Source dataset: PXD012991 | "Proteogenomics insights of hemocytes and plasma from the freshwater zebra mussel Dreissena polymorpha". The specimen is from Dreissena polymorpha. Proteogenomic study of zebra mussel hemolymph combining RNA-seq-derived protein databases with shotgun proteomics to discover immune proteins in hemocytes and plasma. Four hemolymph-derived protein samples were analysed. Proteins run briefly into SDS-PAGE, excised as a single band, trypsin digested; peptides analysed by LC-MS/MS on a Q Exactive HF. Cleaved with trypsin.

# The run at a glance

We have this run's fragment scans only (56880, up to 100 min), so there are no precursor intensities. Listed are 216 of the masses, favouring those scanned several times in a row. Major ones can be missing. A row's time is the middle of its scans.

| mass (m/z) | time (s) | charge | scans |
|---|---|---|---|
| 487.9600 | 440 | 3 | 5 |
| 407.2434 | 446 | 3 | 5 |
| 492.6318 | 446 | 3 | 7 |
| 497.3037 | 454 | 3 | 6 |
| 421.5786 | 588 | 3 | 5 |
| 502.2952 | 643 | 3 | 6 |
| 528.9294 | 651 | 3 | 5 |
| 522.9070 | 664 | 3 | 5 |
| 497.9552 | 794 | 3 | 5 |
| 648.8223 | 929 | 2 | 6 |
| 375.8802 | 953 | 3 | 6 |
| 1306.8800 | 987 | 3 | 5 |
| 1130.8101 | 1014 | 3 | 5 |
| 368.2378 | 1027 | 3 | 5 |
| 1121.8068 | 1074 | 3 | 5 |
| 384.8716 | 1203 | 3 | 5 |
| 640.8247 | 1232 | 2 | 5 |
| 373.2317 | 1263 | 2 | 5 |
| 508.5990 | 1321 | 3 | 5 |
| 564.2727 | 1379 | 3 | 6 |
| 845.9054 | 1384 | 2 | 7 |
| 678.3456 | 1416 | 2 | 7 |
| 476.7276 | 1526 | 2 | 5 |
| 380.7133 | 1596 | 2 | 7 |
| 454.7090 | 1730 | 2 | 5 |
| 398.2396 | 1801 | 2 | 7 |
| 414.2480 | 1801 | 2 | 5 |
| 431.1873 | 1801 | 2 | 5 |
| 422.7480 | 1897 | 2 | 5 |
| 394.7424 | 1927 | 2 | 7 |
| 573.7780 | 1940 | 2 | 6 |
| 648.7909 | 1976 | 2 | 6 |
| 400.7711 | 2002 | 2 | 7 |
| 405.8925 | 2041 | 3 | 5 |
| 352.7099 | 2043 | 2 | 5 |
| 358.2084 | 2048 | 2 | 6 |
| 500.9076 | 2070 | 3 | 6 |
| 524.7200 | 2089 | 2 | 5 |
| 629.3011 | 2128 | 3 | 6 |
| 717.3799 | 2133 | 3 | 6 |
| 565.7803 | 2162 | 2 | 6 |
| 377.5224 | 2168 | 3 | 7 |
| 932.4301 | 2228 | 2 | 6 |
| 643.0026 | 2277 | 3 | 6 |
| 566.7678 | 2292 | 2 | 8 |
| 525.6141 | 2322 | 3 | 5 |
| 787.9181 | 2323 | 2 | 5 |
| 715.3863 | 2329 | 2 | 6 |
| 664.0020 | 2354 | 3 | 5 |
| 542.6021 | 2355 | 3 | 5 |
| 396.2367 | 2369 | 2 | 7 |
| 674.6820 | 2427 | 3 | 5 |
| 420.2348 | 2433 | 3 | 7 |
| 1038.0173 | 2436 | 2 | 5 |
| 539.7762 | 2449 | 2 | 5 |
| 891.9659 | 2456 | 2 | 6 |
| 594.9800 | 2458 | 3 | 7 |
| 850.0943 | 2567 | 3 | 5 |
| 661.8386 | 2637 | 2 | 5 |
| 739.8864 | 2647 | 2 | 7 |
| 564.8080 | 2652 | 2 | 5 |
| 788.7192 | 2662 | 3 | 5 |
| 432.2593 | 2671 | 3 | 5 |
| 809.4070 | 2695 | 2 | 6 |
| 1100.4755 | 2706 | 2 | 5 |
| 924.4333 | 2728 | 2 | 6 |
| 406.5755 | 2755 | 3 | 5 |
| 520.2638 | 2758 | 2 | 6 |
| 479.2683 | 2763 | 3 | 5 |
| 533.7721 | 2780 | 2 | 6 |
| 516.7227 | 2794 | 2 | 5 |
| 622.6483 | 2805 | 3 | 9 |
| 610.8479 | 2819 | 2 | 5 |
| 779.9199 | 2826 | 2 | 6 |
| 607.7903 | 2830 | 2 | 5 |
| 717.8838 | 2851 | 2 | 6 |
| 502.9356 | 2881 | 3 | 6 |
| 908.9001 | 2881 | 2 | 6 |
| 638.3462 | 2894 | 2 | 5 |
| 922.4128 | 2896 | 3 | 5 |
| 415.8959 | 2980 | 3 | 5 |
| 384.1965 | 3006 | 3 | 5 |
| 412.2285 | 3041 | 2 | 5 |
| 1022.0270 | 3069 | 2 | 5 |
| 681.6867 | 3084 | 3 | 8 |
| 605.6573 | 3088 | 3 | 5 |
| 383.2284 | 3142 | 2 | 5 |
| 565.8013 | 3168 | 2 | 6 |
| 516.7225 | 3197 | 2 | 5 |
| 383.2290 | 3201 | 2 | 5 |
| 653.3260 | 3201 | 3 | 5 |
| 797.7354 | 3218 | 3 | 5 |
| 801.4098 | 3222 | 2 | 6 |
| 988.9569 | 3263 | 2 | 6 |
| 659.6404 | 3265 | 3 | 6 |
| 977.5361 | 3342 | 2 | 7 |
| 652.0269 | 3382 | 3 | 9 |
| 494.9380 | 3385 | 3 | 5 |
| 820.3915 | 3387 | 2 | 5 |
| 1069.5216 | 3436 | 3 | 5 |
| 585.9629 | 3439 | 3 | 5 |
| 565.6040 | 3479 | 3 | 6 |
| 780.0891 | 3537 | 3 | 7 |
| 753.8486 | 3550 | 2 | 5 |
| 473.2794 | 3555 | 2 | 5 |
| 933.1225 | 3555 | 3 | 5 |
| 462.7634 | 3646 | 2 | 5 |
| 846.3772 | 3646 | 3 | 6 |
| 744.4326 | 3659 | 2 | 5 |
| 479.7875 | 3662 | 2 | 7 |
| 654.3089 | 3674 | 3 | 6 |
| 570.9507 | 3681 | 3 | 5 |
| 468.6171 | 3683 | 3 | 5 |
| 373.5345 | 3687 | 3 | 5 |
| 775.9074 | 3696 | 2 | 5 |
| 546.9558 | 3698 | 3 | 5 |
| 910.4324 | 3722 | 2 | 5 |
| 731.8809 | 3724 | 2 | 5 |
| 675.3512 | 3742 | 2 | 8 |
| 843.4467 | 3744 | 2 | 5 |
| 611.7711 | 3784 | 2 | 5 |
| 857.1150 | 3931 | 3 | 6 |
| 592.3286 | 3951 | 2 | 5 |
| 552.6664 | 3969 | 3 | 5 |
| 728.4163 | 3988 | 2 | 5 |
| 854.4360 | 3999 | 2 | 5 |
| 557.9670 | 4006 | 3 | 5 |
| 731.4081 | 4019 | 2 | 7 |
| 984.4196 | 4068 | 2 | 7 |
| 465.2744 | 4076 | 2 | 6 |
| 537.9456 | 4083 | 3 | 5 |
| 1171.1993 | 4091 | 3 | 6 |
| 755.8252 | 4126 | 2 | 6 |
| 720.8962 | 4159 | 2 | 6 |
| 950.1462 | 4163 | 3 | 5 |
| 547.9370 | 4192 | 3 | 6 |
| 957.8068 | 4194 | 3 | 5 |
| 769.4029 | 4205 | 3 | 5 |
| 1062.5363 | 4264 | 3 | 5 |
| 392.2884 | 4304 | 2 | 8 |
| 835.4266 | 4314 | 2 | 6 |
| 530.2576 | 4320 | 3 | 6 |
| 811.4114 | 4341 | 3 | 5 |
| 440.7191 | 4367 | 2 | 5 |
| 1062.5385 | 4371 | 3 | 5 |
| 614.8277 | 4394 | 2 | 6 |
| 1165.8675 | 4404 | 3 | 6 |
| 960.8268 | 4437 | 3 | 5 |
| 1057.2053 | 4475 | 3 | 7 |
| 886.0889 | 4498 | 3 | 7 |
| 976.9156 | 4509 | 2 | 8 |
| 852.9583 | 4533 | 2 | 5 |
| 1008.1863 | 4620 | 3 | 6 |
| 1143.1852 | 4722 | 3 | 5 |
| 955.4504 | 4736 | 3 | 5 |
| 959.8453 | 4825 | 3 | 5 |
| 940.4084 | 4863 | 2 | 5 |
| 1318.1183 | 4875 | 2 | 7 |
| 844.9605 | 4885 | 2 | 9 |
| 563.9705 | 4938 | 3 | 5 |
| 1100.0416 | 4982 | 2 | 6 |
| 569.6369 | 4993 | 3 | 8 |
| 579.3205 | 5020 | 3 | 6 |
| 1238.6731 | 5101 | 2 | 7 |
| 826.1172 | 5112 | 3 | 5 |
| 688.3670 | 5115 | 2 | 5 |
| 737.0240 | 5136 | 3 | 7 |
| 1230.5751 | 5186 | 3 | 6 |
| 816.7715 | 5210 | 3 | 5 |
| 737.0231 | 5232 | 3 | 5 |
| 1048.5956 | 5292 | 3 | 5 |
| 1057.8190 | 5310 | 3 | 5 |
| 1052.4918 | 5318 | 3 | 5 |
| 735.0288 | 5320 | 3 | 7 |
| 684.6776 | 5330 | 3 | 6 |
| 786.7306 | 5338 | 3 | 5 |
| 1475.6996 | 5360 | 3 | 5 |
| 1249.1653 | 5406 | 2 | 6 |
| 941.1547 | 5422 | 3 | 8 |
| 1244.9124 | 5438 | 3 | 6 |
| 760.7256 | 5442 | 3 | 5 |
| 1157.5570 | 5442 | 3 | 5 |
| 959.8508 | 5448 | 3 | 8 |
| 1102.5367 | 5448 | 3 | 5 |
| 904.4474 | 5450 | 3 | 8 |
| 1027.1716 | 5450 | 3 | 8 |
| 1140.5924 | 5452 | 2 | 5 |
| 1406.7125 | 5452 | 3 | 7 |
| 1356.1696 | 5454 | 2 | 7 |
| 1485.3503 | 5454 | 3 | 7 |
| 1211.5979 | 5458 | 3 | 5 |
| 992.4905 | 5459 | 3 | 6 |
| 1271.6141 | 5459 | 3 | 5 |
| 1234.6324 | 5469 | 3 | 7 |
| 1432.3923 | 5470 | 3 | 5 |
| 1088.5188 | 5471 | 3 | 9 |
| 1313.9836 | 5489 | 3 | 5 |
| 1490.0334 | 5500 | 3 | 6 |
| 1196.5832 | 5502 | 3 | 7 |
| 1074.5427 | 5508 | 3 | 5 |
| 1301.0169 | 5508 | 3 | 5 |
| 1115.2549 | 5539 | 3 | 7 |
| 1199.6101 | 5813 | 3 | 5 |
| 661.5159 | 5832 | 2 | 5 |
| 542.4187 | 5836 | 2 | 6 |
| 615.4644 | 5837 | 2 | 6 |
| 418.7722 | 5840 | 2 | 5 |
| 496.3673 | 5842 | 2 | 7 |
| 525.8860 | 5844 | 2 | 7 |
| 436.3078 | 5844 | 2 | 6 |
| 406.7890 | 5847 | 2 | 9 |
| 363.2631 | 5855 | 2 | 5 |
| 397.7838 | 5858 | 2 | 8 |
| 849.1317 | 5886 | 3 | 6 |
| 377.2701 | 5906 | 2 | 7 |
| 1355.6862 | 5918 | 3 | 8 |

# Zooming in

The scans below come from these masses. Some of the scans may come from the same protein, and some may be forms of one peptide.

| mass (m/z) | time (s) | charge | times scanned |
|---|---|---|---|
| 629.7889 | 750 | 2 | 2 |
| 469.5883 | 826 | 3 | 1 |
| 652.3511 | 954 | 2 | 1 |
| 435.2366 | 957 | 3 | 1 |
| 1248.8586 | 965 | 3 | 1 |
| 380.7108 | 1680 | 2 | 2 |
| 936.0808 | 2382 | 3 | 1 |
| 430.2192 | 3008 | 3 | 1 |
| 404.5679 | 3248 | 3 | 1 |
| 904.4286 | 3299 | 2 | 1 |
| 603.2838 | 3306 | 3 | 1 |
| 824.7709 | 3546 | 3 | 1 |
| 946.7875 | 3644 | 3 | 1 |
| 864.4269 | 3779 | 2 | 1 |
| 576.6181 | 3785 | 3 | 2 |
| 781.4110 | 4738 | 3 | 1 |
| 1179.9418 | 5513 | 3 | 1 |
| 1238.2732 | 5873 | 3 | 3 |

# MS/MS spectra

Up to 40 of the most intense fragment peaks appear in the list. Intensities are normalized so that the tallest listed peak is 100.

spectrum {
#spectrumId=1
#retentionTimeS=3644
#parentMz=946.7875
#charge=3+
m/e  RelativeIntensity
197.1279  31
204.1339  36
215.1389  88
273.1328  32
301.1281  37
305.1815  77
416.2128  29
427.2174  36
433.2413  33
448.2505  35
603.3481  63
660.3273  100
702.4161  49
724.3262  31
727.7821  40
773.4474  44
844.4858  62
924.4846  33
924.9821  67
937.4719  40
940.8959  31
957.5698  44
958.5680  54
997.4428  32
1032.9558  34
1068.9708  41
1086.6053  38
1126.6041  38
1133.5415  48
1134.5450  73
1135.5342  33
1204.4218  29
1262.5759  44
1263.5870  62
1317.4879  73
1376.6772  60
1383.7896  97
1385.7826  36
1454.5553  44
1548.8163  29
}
Candidate peptides:
* EISDAAHC[Carbamidomethyl]C[Carbamidomethyl]C[Carbamidomethyl]IHPSLEIAAVGLQTGK via the M+1 peak, 0.99
Fragment annotation: 204.1339 [y2], 215.1389 [a2], 305.1815 [y3], 416.2128 [y4-NH3], 427.2174 [internal PSLE], 433.2413 [y4], 603.3481 [y6], 702.4161 [y7], 724.3262 [b7], 727.7821 [b12++], 773.4474 [y8], 844.4858 [y9], 940.8959 [b16++], 957.5698 [y10], 958.5680 [y10 M+1], 997.4428 [b17++], 1032.9558 [b18++], 1086.6053 [y11], 1204.4218 [b10], 1317.4879 [b11], 1383.7896 [y14], 1454.5553 [b12]

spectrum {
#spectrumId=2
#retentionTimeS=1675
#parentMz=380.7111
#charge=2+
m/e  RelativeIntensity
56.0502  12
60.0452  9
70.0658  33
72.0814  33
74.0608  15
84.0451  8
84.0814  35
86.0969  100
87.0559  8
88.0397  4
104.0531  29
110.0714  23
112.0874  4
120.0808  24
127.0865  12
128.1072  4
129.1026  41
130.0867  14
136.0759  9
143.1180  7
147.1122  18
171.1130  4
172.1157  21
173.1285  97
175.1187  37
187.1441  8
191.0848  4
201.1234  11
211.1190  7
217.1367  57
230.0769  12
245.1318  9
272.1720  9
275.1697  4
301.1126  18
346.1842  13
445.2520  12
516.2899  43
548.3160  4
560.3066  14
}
Candidate peptides:
* MLAVGNR, 0.95
Fragment annotation: 72.0814 [imm(V)], 86.0969 [imm(L/I)], 87.0559 [imm(N)], 104.0531 [imm(M)], 112.0874 [imm(R-NH3)], 143.1180 [internal AV-CO], 171.1130 [internal AV], 175.1187 [y1], 217.1367 [a2], 245.1318 [b2], 346.1842 [y3], 445.2520 [y4], 516.2899 [y5]

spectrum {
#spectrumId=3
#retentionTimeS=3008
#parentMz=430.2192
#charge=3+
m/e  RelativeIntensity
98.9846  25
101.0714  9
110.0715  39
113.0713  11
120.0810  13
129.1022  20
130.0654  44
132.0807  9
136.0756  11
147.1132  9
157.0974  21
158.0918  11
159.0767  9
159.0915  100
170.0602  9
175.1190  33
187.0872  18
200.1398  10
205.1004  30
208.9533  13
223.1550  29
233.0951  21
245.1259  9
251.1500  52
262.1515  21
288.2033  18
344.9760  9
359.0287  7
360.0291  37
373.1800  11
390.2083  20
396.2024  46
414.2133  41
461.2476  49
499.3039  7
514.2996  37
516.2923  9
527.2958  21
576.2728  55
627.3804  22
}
Candidate peptides:
* HLYLWDAQSR, 0.99
Fragment annotation: 101.0714 [imm(Q)], 110.0715 [imm(H)], 136.0756 [imm(Y)], 158.0918 [y1-NH3], 159.0915 [imm(W)], 175.1190 [y1], 223.1550 [a2], 245.1259 [y2-NH3], 251.1500 [b2], 262.1515 [y2], 373.1800 [y3-NH3], 390.2083 [y3], 396.2024 [b3-H2O], 414.2133 [b3], 461.2476 [y4], 499.3039 [a4], 527.2958 [b4], 576.2728 [y5]

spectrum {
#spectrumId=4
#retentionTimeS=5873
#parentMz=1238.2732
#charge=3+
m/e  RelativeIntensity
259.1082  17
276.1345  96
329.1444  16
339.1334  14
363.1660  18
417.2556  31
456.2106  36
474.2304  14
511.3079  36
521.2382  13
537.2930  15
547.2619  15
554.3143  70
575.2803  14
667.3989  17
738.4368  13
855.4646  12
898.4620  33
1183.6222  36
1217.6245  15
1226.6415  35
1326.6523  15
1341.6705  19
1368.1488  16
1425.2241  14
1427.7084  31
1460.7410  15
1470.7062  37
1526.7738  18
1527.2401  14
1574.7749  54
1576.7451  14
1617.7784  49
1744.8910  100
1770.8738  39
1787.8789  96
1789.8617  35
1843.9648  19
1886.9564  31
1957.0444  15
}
Candidate peptides: none found

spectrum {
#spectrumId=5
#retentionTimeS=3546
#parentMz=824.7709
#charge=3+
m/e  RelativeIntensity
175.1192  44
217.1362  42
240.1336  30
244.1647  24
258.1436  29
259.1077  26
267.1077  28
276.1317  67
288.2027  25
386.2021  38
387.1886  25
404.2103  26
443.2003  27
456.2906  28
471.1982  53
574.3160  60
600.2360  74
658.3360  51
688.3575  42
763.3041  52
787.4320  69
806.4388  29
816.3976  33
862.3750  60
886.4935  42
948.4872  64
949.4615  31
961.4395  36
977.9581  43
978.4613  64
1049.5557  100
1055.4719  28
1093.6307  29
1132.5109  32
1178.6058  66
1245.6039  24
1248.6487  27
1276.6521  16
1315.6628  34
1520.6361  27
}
Candidate peptides: not identified

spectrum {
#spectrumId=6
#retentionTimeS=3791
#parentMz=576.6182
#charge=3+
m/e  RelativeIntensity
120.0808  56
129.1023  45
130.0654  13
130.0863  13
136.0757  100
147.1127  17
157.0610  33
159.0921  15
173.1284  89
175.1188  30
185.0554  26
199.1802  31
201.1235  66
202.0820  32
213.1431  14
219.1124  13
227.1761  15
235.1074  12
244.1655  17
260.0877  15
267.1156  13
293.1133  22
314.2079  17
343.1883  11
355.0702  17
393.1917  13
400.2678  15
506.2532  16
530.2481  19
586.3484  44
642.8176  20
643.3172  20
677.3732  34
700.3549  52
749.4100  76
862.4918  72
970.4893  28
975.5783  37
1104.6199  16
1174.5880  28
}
Candidate peptides:
* SNSGDYEILYWRPK, 0.99
Fragment annotation: 129.1023 [y1-H2O], 130.0863 [y1-NH3], 136.0757 [imm(Y)], 147.1127 [y1], 159.0921 [imm(W)], 185.0554 [b2-NH3], 202.0820 [b2], 244.1655 [y2], 260.0877 [internal SGD], 400.2678 [y3], 506.2532 [internal YWR], 586.3484 [y4], 749.4100 [y5], 862.4918 [y6], 975.5783 [y7], 1104.6199 [y8]

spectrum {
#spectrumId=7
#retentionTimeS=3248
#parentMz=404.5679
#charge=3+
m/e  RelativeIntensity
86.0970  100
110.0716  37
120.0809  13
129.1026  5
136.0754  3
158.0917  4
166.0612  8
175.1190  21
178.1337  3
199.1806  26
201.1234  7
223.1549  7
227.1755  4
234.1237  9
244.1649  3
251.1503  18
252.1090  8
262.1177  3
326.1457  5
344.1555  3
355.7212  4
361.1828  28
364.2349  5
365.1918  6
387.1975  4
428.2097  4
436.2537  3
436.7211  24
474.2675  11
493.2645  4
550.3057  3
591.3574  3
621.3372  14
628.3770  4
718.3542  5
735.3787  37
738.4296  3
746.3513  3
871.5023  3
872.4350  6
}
Candidate peptides:
* LLLHNFIGER, 0.99
Fragment annotation: 86.0970 [imm(L/I)], 110.0716 [imm(H)], 120.0809 [imm(F)], 158.0917 [y1-NH3], 175.1190 [y1], 199.1806 [a2], 223.1549 [internal LH-CO], 227.1755 [b2], 234.1237 [internal NF-CO], 251.1503 [internal LH], 252.1090 [internal HN], 262.1177 [internal NF], 344.1555 [y3-NH3], 361.1828 [y3], 364.2349 [internal LLH], 365.1918 [internal LHN], 428.2097 [y7-NH3++], 436.7211 [y7++], 474.2675 [y4], 493.2645 [y8++], 591.3574 [b5], 621.3372 [y5], 718.3542 [y6-NH3], 735.3787 [y6], 738.4296 [b6], 872.4350 [y7]

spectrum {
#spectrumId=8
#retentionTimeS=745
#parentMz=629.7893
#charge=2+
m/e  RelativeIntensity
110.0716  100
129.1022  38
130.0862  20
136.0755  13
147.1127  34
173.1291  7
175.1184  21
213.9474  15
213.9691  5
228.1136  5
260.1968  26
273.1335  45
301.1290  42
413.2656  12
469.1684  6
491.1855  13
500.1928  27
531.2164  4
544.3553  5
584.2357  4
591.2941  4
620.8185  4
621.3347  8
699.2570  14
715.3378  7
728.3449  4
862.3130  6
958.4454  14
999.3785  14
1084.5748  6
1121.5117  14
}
Candidate peptides:
* HYTEHTDDIK, 0.99
Fragment annotation: 110.0716 [imm(H)], 129.1022 [y1-H2O], 130.0862 [y1-NH3], 136.0755 [imm(Y)], 147.1127 [y1], 260.1968 [y2], 273.1335 [a2], 301.1290 [b2], 469.1684 [internal HTDD], 491.1855 [b8-H2O++], 500.1928 [b8++], 531.2164 [b4], 591.2941 [y5], 958.4454 [y8], 999.3785 [b8], 1121.5117 [y9]

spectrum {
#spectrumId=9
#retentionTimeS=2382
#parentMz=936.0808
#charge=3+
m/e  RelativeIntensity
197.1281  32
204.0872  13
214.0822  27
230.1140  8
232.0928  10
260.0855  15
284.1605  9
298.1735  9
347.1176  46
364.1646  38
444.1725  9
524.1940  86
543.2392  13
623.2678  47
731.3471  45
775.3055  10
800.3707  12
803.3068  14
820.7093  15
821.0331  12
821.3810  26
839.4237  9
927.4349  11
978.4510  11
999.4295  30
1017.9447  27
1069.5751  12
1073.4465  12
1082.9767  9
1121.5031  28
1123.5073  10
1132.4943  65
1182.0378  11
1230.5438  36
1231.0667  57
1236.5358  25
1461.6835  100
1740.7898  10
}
Candidate peptides:
* SSGDPVTQC[Carbamidomethyl]EFHPKEENQIVC[Carbamidomethyl]C[Carbamidomethyl]GK, 0.90
Fragment annotation: 197.1281 [internal PV], 214.0822 [b3-H2O], 230.1140 [internal TQ], 232.0928 [b3], 260.0855 [internal SGD], 298.1735 [internal PVT], 347.1176 [b4], 364.1646 [y3], 444.1725 [b5], 524.1940 [y4], 543.2392 [b6], 623.2678 [y5], 731.3471 [y12++], 978.4510 [y8], 1017.9447 [y16++], 1073.4465 [y17-NH3++], 1123.5073 [y18-H2O++], 1132.4943 [y18++], 1182.0378 [y19++], 1230.5438 [y20++], 1236.5358 [y10], 1461.6835 [y12]

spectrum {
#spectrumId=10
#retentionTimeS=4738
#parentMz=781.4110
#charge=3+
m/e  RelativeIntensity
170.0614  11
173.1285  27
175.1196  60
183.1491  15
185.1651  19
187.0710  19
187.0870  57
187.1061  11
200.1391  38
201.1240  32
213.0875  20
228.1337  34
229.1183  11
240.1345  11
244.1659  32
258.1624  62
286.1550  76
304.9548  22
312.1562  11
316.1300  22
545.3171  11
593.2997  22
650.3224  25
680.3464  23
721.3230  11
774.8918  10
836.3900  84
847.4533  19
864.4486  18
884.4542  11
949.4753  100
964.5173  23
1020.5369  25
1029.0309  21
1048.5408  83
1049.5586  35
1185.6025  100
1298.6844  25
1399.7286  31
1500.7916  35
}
Candidate peptides:
* VWESINLTTLHVIGEAEFQR, 0.99
Fragment annotation: 173.1285 [internal SI-CO], 175.1196 [y1], 187.0710 [internal GE], 200.1391 [internal IN-CO], 201.1240 [internal SI], 228.1337 [internal IN], 258.1624 [a2], 286.1550 [b2], 316.1300 [internal WE], 593.2997 [y10++], 650.3224 [y5], 836.3900 [y7], 864.4486 [y15++], 949.4753 [y8], 964.5173 [y17++], 1020.5369 [b18++], 1029.0309 [y18++], 1048.5408 [y9], 1185.6025 [y10], 1298.6844 [y11], 1399.7286 [y12], 1500.7916 [y13]

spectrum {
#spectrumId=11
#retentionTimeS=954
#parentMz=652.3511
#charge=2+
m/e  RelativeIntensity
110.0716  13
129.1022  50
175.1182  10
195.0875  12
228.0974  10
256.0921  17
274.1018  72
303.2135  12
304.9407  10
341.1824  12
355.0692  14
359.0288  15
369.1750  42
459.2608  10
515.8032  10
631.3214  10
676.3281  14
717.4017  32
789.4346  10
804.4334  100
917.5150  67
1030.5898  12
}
Candidate peptides:
* DGTILSGGGKDRK, 0.90
Fragment annotation: 129.1022 [y1-H2O], 256.0921 [b3-H2O], 274.1018 [b3], 303.2135 [y2], 369.1750 [b4-H2O], 459.2608 [y9++], 515.8032 [y10++], 717.4017 [y7], 804.4334 [y8], 917.5150 [y9], 1030.5898 [y10]

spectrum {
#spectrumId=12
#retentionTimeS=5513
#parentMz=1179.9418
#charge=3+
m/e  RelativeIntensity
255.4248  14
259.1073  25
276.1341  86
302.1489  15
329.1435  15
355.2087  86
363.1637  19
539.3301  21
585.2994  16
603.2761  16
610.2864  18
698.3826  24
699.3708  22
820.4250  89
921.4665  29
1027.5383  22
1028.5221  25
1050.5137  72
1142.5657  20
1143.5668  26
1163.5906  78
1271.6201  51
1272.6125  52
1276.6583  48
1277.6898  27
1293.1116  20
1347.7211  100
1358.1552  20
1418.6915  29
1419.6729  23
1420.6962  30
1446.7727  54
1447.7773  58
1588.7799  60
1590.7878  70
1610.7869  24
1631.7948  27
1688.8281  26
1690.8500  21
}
Candidate peptides: unknown

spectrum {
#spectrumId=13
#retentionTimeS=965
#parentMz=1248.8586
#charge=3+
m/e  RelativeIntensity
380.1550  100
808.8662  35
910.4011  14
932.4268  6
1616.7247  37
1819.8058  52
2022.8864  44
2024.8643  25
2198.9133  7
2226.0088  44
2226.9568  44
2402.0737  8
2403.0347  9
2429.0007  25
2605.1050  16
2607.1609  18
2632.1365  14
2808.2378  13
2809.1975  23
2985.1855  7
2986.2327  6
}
Candidate peptides: none found

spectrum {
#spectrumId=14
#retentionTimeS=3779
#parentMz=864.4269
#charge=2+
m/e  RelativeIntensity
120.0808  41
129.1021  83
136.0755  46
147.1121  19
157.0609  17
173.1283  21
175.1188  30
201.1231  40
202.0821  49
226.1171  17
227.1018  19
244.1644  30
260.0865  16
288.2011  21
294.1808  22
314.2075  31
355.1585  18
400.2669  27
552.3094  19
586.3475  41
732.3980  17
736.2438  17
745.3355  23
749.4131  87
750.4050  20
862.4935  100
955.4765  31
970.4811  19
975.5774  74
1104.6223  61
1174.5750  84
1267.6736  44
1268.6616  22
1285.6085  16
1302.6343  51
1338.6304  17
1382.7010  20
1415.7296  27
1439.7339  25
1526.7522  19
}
The same neutral mass as scan 6, at another charge and at about the same time. The peaks in common include that scan's y1, y2, y3, y4, y5, y6, y7 and y8.
Candidate peptides:
* SNSGDYEILYWRPK, 0.99
Fragment annotation: 129.1021 [y1-H2O], 136.0755 [imm(Y)], 147.1121 [y1], 202.0821 [b2], 244.1644 [y2], 260.0865 [internal SGD], 400.2669 [y3], 586.3475 [y4], 736.2438 [b7-NH3], 749.4131 [y5], 862.4935 [y6], 975.5774 [y7], 1104.6223 [y8], 1267.6736 [y9], 1382.7010 [y10], 1439.7339 [y11], 1526.7522 [y12]

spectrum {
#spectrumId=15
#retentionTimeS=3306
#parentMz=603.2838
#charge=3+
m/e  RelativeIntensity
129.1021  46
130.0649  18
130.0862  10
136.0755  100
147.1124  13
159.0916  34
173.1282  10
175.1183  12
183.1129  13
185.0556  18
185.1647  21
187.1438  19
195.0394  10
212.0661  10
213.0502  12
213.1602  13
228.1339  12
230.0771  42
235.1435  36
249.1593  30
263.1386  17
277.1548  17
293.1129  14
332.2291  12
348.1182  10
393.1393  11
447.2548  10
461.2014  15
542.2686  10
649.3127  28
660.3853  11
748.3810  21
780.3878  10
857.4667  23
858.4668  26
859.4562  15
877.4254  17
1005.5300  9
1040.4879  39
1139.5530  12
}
Candidate peptides:
* DNYIYVYEVSDDGKK, 0.99
Fragment annotation: 129.1021 [y1-H2O], 130.0862 [y1-NH3], 136.0755 [imm(Y)], 147.1124 [y1], 212.0661 [b2-H2O], 213.0502 [b2-NH3], 230.0771 [b2], 235.1435 [internal YV-CO], 249.1593 [internal YI-CO], 263.1386 [internal YV], 277.1548 [internal YI], 293.1129 [internal YE], 332.2291 [y3], 393.1393 [b3], 447.2548 [y4], 649.3127 [y6], 748.3810 [y7], 877.4254 [y8], 1040.4879 [y9], 1139.5530 [y10]

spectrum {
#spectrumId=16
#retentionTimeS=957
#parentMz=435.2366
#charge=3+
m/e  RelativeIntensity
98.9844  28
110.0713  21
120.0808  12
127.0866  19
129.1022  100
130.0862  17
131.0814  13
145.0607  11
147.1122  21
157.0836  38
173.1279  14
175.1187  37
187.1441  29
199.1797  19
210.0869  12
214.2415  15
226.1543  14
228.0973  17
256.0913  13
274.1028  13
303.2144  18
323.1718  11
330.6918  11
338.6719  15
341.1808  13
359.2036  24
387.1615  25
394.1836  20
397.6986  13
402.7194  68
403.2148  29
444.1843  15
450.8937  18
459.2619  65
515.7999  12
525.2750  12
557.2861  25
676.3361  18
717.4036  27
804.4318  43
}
Same neutral mass as scan 11, at another charge and at about the same time. Recurring here: that scan's b3, y2, y7, y8, y9++ and y10++.
Candidate peptides:
* DGTILSGGGKDRK, 0.99
Fragment annotation: 129.1022 [y1-H2O], 130.0862 [y1-NH3], 145.0607 [a2], 147.1122 [y1], 256.0913 [b3-H2O], 274.1028 [b3], 303.2144 [y2], 330.6918 [y6++], 359.2036 [y7++], 402.7194 [y8++], 459.2619 [y9++], 515.7999 [y10++], 717.4036 [y7], 804.4318 [y8]

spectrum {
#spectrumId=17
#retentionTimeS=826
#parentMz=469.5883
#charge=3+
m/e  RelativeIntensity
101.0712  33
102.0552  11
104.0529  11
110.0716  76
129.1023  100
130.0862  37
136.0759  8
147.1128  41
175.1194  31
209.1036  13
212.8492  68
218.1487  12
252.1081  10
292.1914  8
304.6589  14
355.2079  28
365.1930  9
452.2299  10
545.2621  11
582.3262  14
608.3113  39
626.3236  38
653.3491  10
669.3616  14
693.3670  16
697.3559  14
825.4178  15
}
Candidate peptides:
* TPRPSSAQLNHAK, 0.99
Fragment annotation: 101.0712 [imm(Q)], 110.0716 [imm(H)], 129.1023 [y1-H2O], 130.0862 [y1-NH3], 147.1128 [y1], 209.1036 [internal HA], 218.1487 [y2], 252.1081 [internal NH], 304.6589 [b6-H2O++], 355.2079 [b3], 365.1930 [internal LNH], 452.2299 [y4-NH3], 582.3262 [y5], 608.3113 [b6-H2O], 626.3236 [b6], 653.3491 [y12++], 669.3616 [a7], 693.3670 [y6-NH3], 697.3559 [b7], 825.4178 [b8]

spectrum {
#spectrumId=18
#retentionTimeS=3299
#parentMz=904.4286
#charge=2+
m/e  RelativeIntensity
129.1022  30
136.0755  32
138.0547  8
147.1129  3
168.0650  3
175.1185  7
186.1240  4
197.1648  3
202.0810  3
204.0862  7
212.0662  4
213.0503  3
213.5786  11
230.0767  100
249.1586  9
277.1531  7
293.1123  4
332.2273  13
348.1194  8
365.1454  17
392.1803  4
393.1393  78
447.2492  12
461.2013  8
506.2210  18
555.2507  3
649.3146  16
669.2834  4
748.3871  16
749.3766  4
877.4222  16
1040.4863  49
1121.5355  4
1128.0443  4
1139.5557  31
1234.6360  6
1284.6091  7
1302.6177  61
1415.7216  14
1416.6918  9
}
The same neutral mass as scan 15, at another charge and at about the same time. Recurring here: that scan's y1, y3, y4, y6, y7, y8, y9 and y10.
Candidate peptides:
* DNYIYVYEVSDDGKK, 0.90
Fragment annotation: 129.1022 [y1-H2O], 136.0755 [imm(Y)], 147.1129 [y1], 186.1240 [internal GK], 202.0810 [a2], 212.0662 [b2-H2O], 213.0503 [b2-NH3], 230.0767 [b2], 249.1586 [internal YI-CO], 277.1531 [internal YI], 293.1123 [internal YE], 332.2273 [y3], 365.1454 [a3], 392.1803 [internal VYE], 393.1393 [b3], 447.2492 [y4], 506.2210 [b4], 649.3146 [y6], 669.2834 [b5], 748.3871 [y7], 877.4222 [y8], 1040.4863 [y9], 1121.5355 [y10-H2O], 1139.5557 [y10], 1284.6091 [y11-H2O], 1302.6177 [y11], 1415.7216 [y12]

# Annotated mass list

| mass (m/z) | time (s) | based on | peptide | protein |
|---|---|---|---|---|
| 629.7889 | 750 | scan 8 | HYTEHTDDIK | Echinoderm microtubule-associated protein-like 2 (A0A9D4LKE9) |
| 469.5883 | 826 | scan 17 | TPRPSSAQLNHAK | Echinoderm microtubule-associated protein-like 2 (A0A9D4LKE9) |
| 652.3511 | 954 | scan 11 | DGTILSGGGKDRK | Echinoderm microtubule-associated protein-like 2 (A0A9D4LKE9) |
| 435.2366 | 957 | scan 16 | DGTILSGGGKDRK | Echinoderm microtubule-associated protein-like 2 (A0A9D4LKE9) |
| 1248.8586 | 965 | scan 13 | unknown | - |
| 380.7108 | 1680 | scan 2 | MLAVGNR | Echinoderm microtubule-associated protein-like 2 (A0A9D4LKE9) |
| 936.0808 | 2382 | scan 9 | SSGDPVTQC[Carbamidomethyl]EFHPKEENQIVC[Carbamidomethyl]C[Carbamidomethyl]GK | Echinoderm microtubule-associated protein-like 2 (A0A9D4LKE9) |
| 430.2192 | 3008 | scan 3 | HLYLWDAQSR | Echinoderm microtubule-associated protein-like 2 (A0A9D4LKE9) |
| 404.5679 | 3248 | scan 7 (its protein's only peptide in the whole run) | LLLHNFIGER | Bcl-2 Bcl-2 homology region 1-3 domain-containing protein (A0A9D4N3Z9) (rests on one peptide) |
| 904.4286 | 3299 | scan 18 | DNYIYVYEVSDDGKK | Echinoderm microtubule-associated protein-like 2 (A0A9D4LKE9) |
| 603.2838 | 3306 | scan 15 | DNYIYVYEVSDDGKK | Echinoderm microtubule-associated protein-like 2 (A0A9D4LKE9) |
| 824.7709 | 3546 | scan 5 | unknown | - |
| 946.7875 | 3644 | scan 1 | EISDAAHC[Carbamidomethyl]C[Carbamidomethyl]C[Carbamidomethyl]IHPSLEIAAVGLQTGK via the M+1 peak | Echinoderm microtubule-associated protein-like 2 (A0A9D4LKE9) |
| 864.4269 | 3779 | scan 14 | SNSGDYEILYWRPK | Echinoderm microtubule-associated protein-like 2 (A0A9D4LKE9) |
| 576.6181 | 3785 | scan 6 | SNSGDYEILYWRPK | Echinoderm microtubule-associated protein-like 2 (A0A9D4LKE9) |
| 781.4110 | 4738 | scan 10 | VWESINLTTLHVIGEAEFQR | Echinoderm microtubule-associated protein-like 2 (A0A9D4LKE9) |
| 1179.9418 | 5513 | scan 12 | unknown | - |
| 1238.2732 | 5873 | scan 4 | unknown | - |

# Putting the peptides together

- Scans 1, 2, 3, 6, 8, 9, 10, 11, 14, 15, 16, 17 and 18: 10 peptides of Echinoderm microtubule-associated protein-like 2 (DPMN_101980, A0A9D4LKE9). These scans cover residues 150-162, 274-283, 313-332, 377-400, 479-491, 575-584, 591-616, 649-670 and 698-711 of its 825 residues.